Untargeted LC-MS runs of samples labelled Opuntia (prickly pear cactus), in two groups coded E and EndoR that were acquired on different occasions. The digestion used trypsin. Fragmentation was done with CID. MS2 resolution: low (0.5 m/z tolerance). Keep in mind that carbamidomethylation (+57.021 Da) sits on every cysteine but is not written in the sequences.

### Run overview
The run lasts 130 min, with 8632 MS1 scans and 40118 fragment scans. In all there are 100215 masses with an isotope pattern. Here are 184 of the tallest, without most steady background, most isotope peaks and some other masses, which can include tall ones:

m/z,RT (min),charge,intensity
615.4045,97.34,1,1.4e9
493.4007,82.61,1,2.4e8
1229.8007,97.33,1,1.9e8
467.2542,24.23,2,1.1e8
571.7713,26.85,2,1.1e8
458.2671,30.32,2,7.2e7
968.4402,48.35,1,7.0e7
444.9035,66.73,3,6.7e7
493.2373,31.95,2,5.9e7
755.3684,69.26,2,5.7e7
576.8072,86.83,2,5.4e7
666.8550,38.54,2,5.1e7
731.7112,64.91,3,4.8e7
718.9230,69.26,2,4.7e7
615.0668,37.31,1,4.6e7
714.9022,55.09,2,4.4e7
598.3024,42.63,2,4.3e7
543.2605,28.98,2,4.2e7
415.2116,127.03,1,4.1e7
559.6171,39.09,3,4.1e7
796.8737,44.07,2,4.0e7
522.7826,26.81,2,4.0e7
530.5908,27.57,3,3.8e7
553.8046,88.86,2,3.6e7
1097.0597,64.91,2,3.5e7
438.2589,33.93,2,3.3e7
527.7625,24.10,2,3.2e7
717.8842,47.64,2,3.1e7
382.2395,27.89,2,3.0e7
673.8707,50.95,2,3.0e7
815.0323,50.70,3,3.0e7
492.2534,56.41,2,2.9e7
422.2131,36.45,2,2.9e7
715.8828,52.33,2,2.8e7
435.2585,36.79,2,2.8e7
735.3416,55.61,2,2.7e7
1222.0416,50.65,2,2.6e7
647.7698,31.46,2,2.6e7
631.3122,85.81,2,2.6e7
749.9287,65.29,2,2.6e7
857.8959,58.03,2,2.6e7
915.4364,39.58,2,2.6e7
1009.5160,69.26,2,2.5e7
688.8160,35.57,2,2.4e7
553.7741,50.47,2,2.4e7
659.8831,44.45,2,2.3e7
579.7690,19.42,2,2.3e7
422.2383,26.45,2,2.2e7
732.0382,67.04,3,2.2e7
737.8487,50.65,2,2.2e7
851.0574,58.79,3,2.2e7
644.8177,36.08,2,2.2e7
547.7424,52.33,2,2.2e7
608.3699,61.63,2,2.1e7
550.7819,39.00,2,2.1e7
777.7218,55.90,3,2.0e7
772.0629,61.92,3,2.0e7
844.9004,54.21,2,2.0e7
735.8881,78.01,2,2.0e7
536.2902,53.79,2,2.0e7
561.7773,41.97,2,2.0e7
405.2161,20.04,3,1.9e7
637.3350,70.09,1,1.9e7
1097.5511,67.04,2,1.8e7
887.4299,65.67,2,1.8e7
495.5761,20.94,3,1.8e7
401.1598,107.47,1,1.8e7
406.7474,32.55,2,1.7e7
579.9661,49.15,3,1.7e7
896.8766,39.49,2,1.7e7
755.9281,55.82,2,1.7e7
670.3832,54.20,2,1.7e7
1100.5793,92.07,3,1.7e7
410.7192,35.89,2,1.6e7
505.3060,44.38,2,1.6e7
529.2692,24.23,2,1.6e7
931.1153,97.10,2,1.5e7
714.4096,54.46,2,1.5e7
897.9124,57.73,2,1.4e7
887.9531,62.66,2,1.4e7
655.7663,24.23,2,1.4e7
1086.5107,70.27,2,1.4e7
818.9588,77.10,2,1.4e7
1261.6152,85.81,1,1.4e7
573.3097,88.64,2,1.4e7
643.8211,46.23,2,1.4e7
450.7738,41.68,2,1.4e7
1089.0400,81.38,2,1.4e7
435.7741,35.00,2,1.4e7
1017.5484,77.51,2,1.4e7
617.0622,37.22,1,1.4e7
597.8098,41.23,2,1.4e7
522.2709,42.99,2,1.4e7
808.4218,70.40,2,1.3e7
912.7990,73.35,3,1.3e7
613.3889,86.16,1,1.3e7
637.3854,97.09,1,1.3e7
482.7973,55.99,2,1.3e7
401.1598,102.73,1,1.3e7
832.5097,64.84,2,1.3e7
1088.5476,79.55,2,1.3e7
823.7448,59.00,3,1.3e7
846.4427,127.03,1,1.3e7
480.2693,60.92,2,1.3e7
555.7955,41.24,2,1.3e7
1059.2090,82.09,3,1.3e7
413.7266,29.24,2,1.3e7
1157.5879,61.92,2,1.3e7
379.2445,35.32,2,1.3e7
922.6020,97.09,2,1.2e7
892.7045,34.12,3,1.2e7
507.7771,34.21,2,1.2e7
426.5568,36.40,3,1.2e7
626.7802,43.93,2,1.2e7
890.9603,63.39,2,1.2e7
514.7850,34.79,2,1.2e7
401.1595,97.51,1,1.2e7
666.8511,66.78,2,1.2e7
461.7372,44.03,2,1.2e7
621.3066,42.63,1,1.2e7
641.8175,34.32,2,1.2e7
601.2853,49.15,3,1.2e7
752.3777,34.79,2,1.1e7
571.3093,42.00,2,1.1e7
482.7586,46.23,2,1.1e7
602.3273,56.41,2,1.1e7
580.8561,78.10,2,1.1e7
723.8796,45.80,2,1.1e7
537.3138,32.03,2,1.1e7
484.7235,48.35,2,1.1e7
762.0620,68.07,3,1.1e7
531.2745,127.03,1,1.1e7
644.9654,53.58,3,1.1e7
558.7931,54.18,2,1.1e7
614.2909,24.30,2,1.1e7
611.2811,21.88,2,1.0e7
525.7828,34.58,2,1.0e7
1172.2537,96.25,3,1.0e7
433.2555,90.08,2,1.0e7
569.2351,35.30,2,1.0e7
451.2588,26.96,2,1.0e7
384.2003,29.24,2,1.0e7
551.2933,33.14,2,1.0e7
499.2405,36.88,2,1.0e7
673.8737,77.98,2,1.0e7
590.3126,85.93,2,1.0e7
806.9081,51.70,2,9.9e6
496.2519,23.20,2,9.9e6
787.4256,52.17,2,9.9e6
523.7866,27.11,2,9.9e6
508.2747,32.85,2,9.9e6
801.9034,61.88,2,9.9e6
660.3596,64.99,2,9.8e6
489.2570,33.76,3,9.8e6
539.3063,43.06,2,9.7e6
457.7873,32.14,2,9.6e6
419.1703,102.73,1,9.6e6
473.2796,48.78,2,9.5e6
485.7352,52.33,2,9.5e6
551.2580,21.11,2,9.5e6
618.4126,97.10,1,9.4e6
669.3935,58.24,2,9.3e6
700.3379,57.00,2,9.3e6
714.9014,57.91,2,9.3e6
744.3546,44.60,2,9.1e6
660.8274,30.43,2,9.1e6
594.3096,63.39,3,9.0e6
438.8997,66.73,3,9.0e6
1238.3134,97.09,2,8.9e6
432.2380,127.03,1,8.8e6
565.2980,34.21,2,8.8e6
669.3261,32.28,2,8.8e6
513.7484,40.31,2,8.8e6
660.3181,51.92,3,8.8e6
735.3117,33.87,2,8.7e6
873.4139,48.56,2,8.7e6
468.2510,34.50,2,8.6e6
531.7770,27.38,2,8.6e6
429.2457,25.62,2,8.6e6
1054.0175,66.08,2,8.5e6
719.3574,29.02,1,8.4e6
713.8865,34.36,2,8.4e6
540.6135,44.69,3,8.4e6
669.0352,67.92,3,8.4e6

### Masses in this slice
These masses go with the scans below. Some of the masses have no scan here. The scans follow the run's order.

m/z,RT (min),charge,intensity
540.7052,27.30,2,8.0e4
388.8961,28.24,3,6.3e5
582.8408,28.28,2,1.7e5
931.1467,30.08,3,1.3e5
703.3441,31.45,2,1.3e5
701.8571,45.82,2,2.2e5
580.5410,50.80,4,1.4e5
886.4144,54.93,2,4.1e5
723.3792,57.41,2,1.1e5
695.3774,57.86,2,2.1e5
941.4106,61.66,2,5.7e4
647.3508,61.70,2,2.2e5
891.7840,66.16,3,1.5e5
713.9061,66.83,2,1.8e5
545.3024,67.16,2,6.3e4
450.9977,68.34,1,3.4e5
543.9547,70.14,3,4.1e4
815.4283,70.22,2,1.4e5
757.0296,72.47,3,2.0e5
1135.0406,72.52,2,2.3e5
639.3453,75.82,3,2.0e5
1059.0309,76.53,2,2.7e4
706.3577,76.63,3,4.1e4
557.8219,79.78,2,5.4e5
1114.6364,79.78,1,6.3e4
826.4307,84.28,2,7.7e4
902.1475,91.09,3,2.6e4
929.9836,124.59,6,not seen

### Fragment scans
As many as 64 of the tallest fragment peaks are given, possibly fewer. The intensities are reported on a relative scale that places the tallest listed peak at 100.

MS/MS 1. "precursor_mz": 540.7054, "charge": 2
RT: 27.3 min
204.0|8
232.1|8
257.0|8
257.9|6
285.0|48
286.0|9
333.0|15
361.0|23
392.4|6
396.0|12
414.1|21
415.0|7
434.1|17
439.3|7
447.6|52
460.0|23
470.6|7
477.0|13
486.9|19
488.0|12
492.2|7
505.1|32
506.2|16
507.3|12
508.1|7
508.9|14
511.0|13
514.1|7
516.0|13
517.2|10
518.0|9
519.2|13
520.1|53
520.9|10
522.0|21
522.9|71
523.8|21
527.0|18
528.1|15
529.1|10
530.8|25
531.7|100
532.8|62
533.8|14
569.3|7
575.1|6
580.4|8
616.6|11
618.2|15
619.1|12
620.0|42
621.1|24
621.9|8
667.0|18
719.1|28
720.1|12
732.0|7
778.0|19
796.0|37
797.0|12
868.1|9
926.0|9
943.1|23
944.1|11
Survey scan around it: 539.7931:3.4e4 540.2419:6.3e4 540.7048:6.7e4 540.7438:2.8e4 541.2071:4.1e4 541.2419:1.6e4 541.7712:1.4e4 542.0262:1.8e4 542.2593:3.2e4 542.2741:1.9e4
Peptide candidates:
1) HFEMYCGH - 0.95
Peak labels: y5 (667.0), y6 (796.0), y7 (943.1), b2 (285.0), b3 (414.1), b6 (868.1), b3-H2O (396.0), b4-H2O (527.0), a2 (257.0), precursor-H2O++ (531.7), b3 13C (415.0), y6 13C (797.0), y7 13C (944.1)

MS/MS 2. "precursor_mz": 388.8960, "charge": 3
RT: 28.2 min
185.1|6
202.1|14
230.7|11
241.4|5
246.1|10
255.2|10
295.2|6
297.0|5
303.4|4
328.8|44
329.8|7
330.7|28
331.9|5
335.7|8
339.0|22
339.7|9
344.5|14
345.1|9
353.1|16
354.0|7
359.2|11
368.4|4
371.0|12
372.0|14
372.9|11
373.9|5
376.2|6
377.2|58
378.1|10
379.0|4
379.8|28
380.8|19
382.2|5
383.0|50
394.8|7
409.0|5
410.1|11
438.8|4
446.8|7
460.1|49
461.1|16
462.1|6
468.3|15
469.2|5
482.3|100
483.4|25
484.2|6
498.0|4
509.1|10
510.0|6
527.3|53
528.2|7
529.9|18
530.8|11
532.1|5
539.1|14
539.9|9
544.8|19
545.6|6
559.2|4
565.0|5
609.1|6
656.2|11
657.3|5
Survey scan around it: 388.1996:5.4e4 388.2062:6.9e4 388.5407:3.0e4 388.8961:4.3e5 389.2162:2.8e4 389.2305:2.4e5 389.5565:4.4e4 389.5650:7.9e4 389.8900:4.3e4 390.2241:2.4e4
Peptide candidates:
1) SNAHVPVTIVK - 0.99
Peak labels: y2 (246.1), y3 (359.2), y4++ (230.7), y5 (559.2), y6 (656.2), y6++ (328.8), y8++ (446.8), y9++ (482.3), y10++ (539.1), b2 (202.1), b4 (410.1), b5 (509.1), b5++ (255.2), b7++ (353.1), y4 or b9++ (460.1), precursor-H2O+++ (383.0), y6 13C (657.3)

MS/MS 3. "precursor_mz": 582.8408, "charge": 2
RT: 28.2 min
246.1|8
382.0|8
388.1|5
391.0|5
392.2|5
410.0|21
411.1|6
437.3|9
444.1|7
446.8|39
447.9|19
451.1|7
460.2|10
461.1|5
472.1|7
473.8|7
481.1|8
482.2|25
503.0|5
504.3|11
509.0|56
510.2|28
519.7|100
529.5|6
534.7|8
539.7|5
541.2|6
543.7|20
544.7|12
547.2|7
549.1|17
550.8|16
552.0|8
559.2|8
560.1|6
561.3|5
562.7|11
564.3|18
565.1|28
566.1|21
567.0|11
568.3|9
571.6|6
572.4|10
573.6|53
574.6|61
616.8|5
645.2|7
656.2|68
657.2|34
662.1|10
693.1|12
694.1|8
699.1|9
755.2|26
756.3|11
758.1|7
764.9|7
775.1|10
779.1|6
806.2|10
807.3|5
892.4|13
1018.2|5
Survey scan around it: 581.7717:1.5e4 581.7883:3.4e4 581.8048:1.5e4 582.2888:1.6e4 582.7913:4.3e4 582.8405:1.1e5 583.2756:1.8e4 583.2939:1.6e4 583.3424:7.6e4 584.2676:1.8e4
Same neutral mass as scan 2, at another charge and at about the same time. Recurring here: scan 2's b4, b5, y5, y6, y8++ and y9++.
Peptide candidates:
1) SNAHVPVTIVK - 0.99
Peak labels: y4 (460.2), y5 (559.2), y6 (656.2), y7 (755.2), y8 (892.4), y8++ (446.8), y9++ (482.2), b4 (410.0), b5 (509.0), b8 (806.2), y5-H2O (541.2), a4 (382.0), a5 (481.1), precursor-H2O++ (573.6), precursor-NH3++ (574.6), b4 13C (411.1), y6 13C (657.2), y7 13C (756.3), b8 13C (807.3)

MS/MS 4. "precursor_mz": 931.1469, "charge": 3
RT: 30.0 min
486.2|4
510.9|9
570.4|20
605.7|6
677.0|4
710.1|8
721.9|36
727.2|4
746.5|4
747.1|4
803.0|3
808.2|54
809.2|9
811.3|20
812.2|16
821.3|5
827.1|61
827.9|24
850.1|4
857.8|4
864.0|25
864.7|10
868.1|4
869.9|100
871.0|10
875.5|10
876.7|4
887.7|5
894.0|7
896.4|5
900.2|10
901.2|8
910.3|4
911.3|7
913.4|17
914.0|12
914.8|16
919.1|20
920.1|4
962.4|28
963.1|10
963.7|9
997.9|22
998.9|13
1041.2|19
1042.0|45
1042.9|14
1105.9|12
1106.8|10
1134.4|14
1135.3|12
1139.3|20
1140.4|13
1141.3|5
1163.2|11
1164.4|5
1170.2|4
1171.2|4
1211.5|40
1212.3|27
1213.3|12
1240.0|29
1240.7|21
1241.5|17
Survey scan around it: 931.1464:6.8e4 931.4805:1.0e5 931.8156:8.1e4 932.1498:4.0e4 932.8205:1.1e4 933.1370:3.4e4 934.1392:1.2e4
Peptide candidates:
1) LAQGPGGESASSQPATAAAPAAPKPTQTTK - 0.99
Peak labels: y9++ (486.2), y11++ (570.4), y14++ (677.0), y15++ (727.2), y17++ (811.3), y19++ (919.1), y20++ (962.4), y21++ (997.9), y22++ (1042.0), y24++ (1134.4), y25++ (1163.2), y26++ (1211.5), y26+++ (808.2), y27++ (1240.0), y28+++ (869.9), b19++ or y27+++ (827.1), y18++ or b20++ (875.5)

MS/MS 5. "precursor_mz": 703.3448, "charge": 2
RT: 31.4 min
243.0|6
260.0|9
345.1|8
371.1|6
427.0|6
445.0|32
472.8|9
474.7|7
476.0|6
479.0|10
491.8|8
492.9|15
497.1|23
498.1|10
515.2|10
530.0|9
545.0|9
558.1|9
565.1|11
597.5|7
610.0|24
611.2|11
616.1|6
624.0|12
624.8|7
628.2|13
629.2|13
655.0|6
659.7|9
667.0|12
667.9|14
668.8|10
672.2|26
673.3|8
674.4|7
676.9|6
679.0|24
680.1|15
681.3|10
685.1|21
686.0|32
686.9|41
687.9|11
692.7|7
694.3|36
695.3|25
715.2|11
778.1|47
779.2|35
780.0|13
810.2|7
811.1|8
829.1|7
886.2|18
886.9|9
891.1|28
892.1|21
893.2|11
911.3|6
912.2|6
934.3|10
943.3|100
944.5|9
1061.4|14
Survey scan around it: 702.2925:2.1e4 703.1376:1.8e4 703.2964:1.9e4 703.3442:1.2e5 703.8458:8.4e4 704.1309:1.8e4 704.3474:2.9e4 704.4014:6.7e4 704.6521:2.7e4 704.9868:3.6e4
Peptide candidates:
1) GTGEGLIVNSDSEK - 0.99
Peak labels: y5 (565.1), y6 (679.0), y7 (778.1), y8 (891.1), y10 (1061.4), b4 (345.1), b6 (515.2), b7 (628.2), b6-H2O (497.1), b10-NH3 (911.3), precursor-H2O++ (694.3), b6-H2O 13C (498.1), y8 13C (892.1)

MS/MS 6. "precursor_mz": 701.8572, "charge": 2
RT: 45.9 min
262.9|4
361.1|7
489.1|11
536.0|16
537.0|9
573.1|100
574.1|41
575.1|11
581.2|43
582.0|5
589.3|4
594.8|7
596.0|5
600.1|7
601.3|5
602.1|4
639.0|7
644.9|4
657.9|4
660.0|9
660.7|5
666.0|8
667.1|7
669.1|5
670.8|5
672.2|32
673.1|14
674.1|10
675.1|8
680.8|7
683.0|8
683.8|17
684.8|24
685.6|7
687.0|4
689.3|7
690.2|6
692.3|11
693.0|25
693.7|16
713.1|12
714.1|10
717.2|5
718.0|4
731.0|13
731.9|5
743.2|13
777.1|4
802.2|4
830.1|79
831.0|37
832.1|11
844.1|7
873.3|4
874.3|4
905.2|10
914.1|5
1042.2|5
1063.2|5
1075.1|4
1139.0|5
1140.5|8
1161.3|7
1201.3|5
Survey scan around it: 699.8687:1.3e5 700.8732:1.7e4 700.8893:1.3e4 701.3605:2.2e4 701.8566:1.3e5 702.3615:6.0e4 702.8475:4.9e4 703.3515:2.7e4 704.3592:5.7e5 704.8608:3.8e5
Peptide candidates:
1) [Acetyl]-AAASSETAVPSLEK - 0.90
Peak labels: y5 (573.1), y6 (672.2), y7 (743.2), b7 (660.0), b8 (731.0), b9 (830.1), b8-H2O (713.1), a9 (802.2), precursor-H2O++ (693.0), y5 13C (574.1), y6 13C (673.1), b8 13C (731.9), b9 13C (831.0)

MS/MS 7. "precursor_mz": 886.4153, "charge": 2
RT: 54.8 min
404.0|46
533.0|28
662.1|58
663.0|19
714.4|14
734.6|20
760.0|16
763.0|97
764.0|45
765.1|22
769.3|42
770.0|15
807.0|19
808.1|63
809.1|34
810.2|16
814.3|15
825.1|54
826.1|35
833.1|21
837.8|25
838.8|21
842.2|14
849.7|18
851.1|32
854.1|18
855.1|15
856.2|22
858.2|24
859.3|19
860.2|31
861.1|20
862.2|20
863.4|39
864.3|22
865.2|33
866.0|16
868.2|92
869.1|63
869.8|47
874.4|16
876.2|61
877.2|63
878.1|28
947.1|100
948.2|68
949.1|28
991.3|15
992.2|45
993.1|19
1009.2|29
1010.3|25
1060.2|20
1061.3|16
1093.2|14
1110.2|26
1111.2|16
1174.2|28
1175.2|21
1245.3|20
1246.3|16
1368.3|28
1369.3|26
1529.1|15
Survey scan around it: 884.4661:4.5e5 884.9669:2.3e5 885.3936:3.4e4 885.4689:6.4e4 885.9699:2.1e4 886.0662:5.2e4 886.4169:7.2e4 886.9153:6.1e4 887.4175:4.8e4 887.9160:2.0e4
Peptide candidates:
1) SFYEANLALTEECPK - 0.99
Peak labels: y3 (404.0), y4 (533.0), y5 (662.1), y6 (763.0), y7 (876.2), y8 (947.1), y9 (1060.2), y10 (1174.2), y11 (1245.3), y13++ (769.3), b7 (825.1), b9 (1009.2), b10 (1110.2), b12 (1368.3), b7-H2O (807.0), b7-NH3 (808.1), b9-H2O (991.3), b9-NH3 (992.2), b10-NH3 (1093.2), precursor-H2O++ (877.2), y5 13C (663.0), y6 13C (764.0), b7-NH3 13C (809.1), b7 13C (826.1), y8 13C (948.2), b9-NH3 13C (993.1), y9 13C (1061.3), b10 13C (1111.2), y10 13C (1175.2), y11 13C (1246.3), b12 13C (1369.3)

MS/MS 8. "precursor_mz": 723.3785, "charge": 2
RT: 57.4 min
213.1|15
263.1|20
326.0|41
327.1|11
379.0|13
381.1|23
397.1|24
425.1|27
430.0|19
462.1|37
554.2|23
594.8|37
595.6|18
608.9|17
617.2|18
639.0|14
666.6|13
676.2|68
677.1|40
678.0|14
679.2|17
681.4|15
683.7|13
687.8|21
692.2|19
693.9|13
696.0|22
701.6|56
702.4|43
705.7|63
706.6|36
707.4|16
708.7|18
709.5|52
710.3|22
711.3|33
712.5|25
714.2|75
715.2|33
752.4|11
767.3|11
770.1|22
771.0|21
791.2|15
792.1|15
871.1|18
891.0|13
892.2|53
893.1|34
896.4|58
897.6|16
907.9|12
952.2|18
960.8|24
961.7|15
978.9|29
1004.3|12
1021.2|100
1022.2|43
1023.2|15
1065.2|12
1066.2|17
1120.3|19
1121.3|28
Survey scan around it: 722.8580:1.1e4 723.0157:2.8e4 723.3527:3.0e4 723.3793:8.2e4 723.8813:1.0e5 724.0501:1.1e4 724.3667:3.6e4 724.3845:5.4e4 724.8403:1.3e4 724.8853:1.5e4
Peptide candidates:
1) PDLVETDPVVSFK - 0.99
Peak labels: y3 (381.1), y6 (676.2), y7 (791.2), y8 (892.2), y9 (1021.2), y10 (1120.3), y11++ (617.2), b2 (213.1), b3 (326.0), b4 (425.1), b5 (554.2), b7 (770.1), a4 (397.1), precursor-H2O++ (714.2), y8 13C (893.1), y9 13C (1022.2)

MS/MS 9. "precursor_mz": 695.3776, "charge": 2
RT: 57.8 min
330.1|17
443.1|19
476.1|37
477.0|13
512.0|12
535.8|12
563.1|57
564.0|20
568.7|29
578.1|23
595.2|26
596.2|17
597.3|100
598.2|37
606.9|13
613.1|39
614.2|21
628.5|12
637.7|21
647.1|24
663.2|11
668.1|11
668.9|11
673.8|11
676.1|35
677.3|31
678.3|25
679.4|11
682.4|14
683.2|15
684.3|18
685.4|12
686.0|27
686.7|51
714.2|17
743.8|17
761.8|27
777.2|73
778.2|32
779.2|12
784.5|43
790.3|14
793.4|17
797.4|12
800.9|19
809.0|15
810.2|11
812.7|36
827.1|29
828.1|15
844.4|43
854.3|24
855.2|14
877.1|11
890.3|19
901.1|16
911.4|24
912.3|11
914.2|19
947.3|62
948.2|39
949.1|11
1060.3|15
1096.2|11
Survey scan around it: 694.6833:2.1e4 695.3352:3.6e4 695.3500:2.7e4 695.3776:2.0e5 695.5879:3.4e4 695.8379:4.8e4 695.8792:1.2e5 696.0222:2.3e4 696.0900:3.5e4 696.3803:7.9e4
Peptide candidates:
1) AEELGLTLSSIEK - 0.99
Peak labels: y4 (476.1), y5 (563.1), y6 (676.1), y7 (777.2), y8 (890.3), y9 (947.3), y10 (1060.3), y11++ (595.2), b4 (443.1), b6 (613.1), b7 (714.2), b8 (827.1), b9 (914.2), y4 13C (477.0), y5 13C (564.0), y7 13C (778.2), b8 13C (828.1), y9 13C (948.2)

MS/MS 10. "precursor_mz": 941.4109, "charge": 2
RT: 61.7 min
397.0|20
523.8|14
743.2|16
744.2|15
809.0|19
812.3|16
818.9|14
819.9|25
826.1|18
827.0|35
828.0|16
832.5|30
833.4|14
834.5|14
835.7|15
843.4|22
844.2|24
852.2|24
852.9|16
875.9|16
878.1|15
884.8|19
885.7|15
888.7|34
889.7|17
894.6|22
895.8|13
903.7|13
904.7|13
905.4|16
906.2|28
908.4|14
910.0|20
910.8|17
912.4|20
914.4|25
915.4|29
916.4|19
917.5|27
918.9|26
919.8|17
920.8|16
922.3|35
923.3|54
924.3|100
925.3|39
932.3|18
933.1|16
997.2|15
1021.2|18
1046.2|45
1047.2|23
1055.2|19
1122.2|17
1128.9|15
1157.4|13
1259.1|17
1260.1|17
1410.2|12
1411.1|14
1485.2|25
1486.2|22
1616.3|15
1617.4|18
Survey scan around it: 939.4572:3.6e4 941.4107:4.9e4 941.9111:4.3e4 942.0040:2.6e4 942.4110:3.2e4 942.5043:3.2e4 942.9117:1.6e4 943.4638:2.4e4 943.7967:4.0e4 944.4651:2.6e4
Peptide candidates:
1) LMNLGCATGHPSFVMSC - 0.99
Peak labels: y3 (397.0), y7 (827.0), y9 (1021.2), y10 (1122.2), y13 (1410.2), y16++ (884.8), b10 (1055.2), b14 (1485.2), b15 (1616.3), b7-NH3 or b14++ (743.2), precursor-H2O++ (932.3), y7 13C (828.0), b14 13C (1486.2), b15 13C (1617.4)

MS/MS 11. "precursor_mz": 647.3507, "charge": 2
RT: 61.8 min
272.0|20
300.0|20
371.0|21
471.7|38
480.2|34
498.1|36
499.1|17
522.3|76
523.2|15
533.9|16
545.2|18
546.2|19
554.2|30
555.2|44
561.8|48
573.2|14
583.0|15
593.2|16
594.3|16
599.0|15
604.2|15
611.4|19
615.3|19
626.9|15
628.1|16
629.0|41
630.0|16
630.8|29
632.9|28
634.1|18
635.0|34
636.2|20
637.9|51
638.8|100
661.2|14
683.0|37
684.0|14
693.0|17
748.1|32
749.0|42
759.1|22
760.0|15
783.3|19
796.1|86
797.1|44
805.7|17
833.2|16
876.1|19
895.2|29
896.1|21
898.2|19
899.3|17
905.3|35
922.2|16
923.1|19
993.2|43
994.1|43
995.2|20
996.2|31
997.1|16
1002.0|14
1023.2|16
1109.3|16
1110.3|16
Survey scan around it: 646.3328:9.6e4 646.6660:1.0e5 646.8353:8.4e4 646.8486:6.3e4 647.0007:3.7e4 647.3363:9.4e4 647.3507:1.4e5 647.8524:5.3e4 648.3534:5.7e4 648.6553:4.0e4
Peptide candidates:
1) LALTVLEDYEK - 0.99
Peak labels: y4 (554.2), y5 (683.0), y6 (796.1), y7 (895.2), y8 (996.2), y9 (1109.3), y9++ (555.2), b5 (498.1), b6-H2O (593.2), a4 (371.0), precursor-H2O++ (637.9), y5 13C (684.0), y6 13C (797.1), y8 13C (997.1)

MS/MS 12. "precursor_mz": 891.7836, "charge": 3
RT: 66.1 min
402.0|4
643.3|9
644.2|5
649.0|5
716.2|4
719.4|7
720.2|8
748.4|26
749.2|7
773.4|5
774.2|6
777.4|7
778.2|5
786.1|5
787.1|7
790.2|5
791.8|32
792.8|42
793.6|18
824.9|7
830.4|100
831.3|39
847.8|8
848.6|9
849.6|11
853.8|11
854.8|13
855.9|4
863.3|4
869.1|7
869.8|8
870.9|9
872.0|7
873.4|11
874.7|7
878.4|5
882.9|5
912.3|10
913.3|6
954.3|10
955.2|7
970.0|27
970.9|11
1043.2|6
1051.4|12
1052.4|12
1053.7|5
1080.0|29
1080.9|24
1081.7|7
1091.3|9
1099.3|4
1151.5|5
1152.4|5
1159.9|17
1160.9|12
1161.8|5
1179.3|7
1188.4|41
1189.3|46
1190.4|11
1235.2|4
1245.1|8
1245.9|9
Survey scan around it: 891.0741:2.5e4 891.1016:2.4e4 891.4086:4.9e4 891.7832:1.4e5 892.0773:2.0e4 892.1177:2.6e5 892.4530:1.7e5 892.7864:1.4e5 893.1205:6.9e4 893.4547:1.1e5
Peptide candidates:
1) LAIGCGYDQISGPSYHPVDGVLGLGK - 0.99
Peak labels: y7 (643.3), y14++ (720.2), y15++ (748.4), y17++ (848.6), y18++ (912.3), y19++ (970.0), y20++ (1051.4), y21++ (1080.0), y22++ (1159.9), y23++ (1188.4), y23+++ (792.8), y24++ (1245.1), y24+++ (830.4), b23++ (1179.3), b15++ or y16++ (791.8), y7 13C (644.2)

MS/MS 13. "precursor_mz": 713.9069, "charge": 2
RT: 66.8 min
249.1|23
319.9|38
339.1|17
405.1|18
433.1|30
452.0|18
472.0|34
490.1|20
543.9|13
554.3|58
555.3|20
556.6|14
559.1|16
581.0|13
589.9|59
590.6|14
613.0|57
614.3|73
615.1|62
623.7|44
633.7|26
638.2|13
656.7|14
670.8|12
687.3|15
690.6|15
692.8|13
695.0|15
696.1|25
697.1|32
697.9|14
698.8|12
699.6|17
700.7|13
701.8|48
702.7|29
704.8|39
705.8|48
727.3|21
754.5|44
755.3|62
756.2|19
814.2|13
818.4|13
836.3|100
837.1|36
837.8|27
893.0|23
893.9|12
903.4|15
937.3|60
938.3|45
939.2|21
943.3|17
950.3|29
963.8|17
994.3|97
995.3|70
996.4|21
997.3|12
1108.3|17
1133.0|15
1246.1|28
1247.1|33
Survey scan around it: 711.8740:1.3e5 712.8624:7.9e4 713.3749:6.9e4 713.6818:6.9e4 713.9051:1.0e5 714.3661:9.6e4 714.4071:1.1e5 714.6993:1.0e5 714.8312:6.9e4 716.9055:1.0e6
Peptide candidates:
1) TFAIGPLNPVEIR - 0.99
Peak labels: y5 (613.0), y6 (727.3), y8 (937.3), y9 (994.3), y10++ (554.3), y11++ (589.9), b2 (249.1), b3 (319.9), b4 (433.1), b5 (490.1), b8 (814.2), b5-H2O (472.0), a4 (405.1), precursor-H2O++ (704.8), y8 13C (938.3), y9 13C (995.3)

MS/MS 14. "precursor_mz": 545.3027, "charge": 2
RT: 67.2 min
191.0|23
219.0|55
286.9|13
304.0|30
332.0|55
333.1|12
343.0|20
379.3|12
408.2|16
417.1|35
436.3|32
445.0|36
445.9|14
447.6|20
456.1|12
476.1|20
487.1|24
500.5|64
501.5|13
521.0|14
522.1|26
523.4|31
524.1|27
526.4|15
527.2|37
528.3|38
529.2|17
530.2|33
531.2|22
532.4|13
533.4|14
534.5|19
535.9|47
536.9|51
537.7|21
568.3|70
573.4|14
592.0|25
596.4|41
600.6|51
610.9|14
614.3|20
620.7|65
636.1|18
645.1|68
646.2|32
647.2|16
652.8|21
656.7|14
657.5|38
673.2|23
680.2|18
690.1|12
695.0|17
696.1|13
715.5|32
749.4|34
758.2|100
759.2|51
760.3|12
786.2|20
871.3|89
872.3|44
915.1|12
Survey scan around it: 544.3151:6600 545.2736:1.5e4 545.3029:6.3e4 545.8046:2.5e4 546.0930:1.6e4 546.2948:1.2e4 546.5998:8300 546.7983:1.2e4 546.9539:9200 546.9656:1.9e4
Peptide candidates:
1) SMIIDILER - 0.99
Peak labels: y3 (417.1), y4 (530.2), y5 (645.1), y6 (758.2), y7 (871.3), y7++ (436.3), b2 (219.0), b3 (332.0), b4 (445.0), b6 (673.2), b7 (786.2), b8 (915.1), y2-NH3 (286.9), a2 (191.0), y2 or a3 (304.0), precursor-H2O++ (535.9), b4 13C (445.9), y5 13C (646.2), y6 13C (759.2), y7 13C (872.3)

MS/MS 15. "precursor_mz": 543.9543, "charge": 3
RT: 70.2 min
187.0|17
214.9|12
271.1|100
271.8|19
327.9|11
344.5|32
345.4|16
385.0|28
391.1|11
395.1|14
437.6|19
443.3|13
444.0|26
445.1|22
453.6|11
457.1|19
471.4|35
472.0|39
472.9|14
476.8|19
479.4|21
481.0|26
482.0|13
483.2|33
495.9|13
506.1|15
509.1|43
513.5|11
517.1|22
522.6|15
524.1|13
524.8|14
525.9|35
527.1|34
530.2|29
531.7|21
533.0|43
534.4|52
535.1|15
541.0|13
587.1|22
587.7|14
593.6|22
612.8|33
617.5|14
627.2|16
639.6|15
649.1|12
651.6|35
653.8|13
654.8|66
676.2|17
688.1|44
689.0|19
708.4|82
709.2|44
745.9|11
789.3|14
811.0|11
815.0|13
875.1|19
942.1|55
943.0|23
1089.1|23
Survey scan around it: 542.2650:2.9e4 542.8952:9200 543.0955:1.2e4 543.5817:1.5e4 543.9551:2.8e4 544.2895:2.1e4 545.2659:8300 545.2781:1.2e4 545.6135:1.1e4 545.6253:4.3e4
Peptide candidates:
1) DVIEGVSEIFPPTAR - 0.99
Peak labels: y4 (444.0), y5 (541.0), y5++ (271.1), y6 (688.1), y6++ (344.5), y9++ (509.1), y11++ (587.1), y12++ (651.6), y13++ (708.4), b2 (214.9), b3 (327.9), b6 (612.8), b9 (942.1), b9++ (472.0), b10 (1089.1), b11++ (593.6), y6 13C (689.0), b9 13C (943.0)

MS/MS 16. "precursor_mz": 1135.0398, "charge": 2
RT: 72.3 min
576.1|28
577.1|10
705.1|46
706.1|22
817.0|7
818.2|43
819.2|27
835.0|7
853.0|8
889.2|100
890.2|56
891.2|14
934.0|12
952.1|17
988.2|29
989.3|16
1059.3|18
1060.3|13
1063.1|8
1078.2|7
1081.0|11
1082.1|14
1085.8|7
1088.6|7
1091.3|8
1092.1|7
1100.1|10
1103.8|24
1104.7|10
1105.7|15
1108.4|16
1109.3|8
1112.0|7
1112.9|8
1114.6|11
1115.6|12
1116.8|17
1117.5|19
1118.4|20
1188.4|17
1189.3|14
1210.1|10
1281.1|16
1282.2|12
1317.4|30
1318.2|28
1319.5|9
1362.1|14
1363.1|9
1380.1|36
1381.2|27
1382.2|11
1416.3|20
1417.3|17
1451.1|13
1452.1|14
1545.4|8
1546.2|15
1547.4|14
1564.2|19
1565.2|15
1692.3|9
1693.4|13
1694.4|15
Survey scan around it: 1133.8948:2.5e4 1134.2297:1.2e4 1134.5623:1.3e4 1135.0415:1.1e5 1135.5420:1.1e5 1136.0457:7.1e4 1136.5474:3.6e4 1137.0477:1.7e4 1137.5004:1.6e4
Peptide candidates:
1) SSDGETFEVEEAVALESQTIK - 0.99
Peak labels: y5 (576.1), y6 (705.1), y7 (818.2), y8 (889.2), y9 (988.2), y10 (1059.3), y11 (1188.4), y12 (1317.4), y13 (1416.3), y14 (1545.4), y20++ (1091.3), b8 (853.0), b9 (952.1), b10 (1081.0), b11 (1210.1), b12 (1281.1), b13 (1380.1), b14 (1451.1), b15 (1564.2), b16 (1693.4), b8-H2O (835.0), b9-H2O (934.0), b10-H2O (1063.1), b13-H2O (1362.1), b15-H2O (1546.2), y7 13C (819.2), y8 13C (890.2), y9 13C (989.3), y10 13C (1060.3), y11 13C (1189.3), b12 13C (1282.2), y12 13C (1318.2), b13-H2O 13C (1363.1), b13 13C (1381.2), y13 13C (1417.3), b14 13C (1452.1), b15-H2O 13C (1547.4), b15 13C (1565.2), b16 13C (1694.4)

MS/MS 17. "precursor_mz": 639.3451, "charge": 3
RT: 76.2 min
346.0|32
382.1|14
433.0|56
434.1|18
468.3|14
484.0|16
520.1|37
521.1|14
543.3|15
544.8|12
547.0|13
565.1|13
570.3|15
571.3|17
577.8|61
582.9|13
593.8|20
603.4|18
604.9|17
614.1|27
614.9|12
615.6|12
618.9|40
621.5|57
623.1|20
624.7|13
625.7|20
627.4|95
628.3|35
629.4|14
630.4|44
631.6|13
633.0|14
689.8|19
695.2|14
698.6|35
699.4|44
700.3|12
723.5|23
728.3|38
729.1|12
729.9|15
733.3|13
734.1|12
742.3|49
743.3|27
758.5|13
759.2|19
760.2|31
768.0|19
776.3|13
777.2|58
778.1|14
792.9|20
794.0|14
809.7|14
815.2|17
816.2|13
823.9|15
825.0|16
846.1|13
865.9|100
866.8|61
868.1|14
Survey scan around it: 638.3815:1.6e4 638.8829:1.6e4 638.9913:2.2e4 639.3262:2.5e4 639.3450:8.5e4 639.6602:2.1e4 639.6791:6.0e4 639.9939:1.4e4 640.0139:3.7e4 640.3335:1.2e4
Peptide candidates:
1) NATIAGALSGAIVSAVSSGNR - 0.99
Peak labels: y3 (346.0), y4 (433.0), y5 (520.1), y8 (777.2), y18++ (815.2), y19++ (865.9), b13++ (570.3), b16++ (699.4), b17++ (742.3), b4-H2O (382.1), b8-NH3 or y15++ (695.2), y8-H2O or y17++ (759.2), y4 13C (434.1), y5 13C (521.1), y8 13C (778.1)

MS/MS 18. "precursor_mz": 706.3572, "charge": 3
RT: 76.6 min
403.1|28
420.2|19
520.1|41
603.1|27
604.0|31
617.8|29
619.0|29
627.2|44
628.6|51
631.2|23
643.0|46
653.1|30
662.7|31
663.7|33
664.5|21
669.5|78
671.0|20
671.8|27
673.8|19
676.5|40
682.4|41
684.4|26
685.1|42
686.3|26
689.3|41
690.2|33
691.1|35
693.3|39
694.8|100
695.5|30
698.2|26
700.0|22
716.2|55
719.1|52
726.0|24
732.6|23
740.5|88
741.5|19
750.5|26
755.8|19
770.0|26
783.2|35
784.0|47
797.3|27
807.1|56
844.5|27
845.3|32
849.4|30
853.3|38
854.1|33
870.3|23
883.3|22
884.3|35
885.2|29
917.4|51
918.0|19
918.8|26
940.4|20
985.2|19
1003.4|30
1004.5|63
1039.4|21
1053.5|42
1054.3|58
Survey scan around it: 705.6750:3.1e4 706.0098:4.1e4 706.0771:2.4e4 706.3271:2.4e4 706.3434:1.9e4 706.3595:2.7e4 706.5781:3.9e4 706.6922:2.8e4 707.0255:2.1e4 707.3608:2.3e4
Peptide candidates:
1) [Acetyl]-AAVQQITEGVNNMSIVDSAK - 0.90
Peak labels: y4 (420.2), y12++ (617.8), y13++ (682.4), y16++ (853.3), y17++ (917.4), b8 (883.3), b9 (940.4), b10 (1039.4), b10++ (520.1), b13++ (700.0), b16++ (849.4), y4-NH3 (403.1)

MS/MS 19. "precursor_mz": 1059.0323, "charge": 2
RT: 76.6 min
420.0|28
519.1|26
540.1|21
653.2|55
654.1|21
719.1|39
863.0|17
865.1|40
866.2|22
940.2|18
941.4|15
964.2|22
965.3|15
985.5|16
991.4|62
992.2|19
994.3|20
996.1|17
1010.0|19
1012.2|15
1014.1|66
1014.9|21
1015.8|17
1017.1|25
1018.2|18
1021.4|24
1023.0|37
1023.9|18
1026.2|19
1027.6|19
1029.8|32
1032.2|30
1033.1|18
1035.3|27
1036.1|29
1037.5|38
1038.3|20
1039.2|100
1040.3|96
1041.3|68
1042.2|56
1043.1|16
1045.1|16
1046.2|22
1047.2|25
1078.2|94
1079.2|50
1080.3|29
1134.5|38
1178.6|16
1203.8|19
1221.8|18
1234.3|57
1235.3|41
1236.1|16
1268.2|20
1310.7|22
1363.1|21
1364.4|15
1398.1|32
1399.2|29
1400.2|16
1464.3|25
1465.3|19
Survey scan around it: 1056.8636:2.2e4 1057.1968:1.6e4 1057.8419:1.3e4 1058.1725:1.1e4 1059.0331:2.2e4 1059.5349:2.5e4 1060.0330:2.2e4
Same neutral mass as scan 18, at another charge and at about the same time. The peaks in common include scan 18's b9, b10 and y4.
Peptide candidates:
1) [Acetyl]-AAVQQITEGVNNMSIVDSAK - 0.90
Peak labels: y4 (420.0), y5 (519.1), y7 (719.1), y9 (964.2), y10 (1078.2), y12 (1234.3), b5 (540.1), b6 (653.2), b9 (940.2), b10 (1039.2), b8-H2O (865.1), b10-H2O (1021.4), b6 13C (654.1), y9 13C (965.3), y10 13C (1079.2), y12 13C (1235.3)

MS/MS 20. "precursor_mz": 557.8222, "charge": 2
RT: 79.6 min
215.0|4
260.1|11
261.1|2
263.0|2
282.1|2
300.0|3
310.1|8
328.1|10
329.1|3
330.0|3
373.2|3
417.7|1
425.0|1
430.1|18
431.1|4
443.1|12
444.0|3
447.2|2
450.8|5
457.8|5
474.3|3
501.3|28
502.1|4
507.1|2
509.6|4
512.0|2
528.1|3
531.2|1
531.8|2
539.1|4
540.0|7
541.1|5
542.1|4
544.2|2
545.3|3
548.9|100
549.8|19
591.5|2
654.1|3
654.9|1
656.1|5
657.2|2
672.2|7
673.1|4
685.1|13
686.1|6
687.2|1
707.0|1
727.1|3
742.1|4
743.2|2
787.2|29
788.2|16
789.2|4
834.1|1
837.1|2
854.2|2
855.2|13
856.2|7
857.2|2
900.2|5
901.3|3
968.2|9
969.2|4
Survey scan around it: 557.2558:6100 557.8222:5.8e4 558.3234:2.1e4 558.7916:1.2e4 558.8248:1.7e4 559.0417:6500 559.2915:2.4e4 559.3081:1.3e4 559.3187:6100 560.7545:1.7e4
Peptide candidates:
1) [Acetyl]-ATIDIEGILK - 0.99
Peak labels: y2 (260.1), y3 (373.2), y4 (430.1), y6 (672.2), y7 (787.2), y8 (900.2), y9++ (501.3), b2 (215.0), b3 (328.1), b4 (443.1), b6 (685.1), b7 (742.1), b8 (855.2), b9 (968.2), y6-H2O (654.1), a3 (300.0), precursor-H2O++ (548.9), y4 13C (431.1), b4 13C (444.0), y6-H2O 13C (654.9), y6 13C (673.1), b6 13C (686.1), b7 13C (743.2), y7 13C (788.2), b8 13C (856.2), y8 13C (901.3), b9 13C (969.2)

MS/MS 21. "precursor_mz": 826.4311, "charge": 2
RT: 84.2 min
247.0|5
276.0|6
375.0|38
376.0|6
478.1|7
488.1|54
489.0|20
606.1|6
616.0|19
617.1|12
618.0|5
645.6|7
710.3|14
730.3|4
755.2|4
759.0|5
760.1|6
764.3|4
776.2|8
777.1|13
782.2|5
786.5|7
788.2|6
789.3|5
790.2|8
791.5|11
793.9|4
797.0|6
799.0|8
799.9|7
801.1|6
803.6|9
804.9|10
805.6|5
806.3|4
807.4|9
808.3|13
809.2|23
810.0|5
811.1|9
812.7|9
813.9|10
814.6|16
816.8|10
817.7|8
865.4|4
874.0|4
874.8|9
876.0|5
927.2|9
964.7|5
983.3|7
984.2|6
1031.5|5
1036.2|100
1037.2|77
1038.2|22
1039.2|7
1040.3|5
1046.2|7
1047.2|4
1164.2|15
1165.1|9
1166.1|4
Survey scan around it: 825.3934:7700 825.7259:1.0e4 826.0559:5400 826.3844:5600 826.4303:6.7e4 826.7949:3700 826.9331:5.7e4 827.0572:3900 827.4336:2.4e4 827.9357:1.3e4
Peptide candidates:
1) [Acetyl]-GFQLQPYGIQSMLK - 0.45
2) something unlisted - 0.55
Peak labels: y4 (478.1), y5 (606.1), y7 (776.2), y9 (1036.2), y10 (1164.2), y13++ (777.1), b2 (247.0), b3 (375.0), b4 (488.1), b5 (616.0), b9 (1046.2), b3 13C (376.0), b4 13C (489.0), y9 13C (1037.2), b9 13C (1047.2), y10 13C (1165.1)

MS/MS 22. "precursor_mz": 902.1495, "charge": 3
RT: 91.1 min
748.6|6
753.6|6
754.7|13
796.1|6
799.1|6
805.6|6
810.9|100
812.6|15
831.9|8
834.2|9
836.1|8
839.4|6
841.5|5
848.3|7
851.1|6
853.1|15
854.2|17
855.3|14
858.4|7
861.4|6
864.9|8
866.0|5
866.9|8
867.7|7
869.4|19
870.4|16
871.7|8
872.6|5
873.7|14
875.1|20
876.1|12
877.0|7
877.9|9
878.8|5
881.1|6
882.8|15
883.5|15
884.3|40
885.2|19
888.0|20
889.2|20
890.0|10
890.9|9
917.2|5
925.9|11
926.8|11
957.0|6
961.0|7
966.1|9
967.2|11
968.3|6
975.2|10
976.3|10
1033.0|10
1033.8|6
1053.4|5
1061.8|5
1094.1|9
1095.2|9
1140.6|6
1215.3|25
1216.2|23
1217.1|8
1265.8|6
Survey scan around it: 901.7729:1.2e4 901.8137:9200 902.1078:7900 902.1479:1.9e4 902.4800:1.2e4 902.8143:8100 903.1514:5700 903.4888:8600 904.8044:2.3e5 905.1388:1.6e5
Peptide candidates: unidentified

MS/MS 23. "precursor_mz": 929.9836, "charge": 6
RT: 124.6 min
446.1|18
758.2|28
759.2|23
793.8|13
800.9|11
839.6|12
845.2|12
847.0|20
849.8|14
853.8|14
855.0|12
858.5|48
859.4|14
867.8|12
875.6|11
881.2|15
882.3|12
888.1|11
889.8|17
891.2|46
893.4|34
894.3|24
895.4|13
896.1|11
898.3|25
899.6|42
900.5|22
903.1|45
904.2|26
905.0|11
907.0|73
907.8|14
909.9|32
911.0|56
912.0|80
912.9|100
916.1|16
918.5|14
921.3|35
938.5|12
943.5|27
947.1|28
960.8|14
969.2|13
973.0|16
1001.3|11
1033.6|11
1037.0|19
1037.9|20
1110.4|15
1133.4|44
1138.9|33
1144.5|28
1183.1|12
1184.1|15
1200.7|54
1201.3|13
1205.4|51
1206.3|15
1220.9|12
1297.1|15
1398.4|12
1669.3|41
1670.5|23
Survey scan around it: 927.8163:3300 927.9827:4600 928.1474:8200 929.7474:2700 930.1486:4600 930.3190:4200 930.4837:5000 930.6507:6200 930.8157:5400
Peptide candidates: unassigned

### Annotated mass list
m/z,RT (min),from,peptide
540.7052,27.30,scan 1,HFEMYCGH
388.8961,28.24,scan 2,SNAHVPVTIVK
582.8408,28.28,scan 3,SNAHVPVTIVK
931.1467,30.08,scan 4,LAQGPGGESASSQPATAAAPAAPKPTQTTK
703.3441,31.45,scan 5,GTGEGLIVNSDSEK
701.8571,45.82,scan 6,[Acetyl]-AAASSETAVPSLEK
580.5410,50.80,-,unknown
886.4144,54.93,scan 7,SFYEANLALTEECPK
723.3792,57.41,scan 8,PDLVETDPVVSFK
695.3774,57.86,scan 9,AEELGLTLSSIEK
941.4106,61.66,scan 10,LMNLGCATGHPSFVMSC
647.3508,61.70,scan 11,LALTVLEDYEK
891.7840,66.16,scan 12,LAIGCGYDQISGPSYHPVDGVLGLGK
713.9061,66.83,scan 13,TFAIGPLNPVEIR
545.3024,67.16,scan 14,SMIIDILER
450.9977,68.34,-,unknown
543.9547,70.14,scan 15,DVIEGVSEIFPPTAR
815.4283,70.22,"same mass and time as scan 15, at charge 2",DVIEGVSEIFPPTAR
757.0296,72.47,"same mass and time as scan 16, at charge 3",SSDGETFEVEEAVALESQTIK
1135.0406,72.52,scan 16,SSDGETFEVEEAVALESQTIK
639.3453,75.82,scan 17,NATIAGALSGAIVSAVSSGNR
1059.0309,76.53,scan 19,[Acetyl]-AAVQQITEGVNNMSIVDSAK
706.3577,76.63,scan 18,[Acetyl]-AAVQQITEGVNNMSIVDSAK
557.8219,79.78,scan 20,[Acetyl]-ATIDIEGILK
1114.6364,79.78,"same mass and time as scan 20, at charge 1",[Acetyl]-ATIDIEGILK
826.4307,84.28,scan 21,[Acetyl]-GFQLQPYGIQSMLK (only a guess)
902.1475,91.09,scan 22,unknown
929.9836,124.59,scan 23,unknown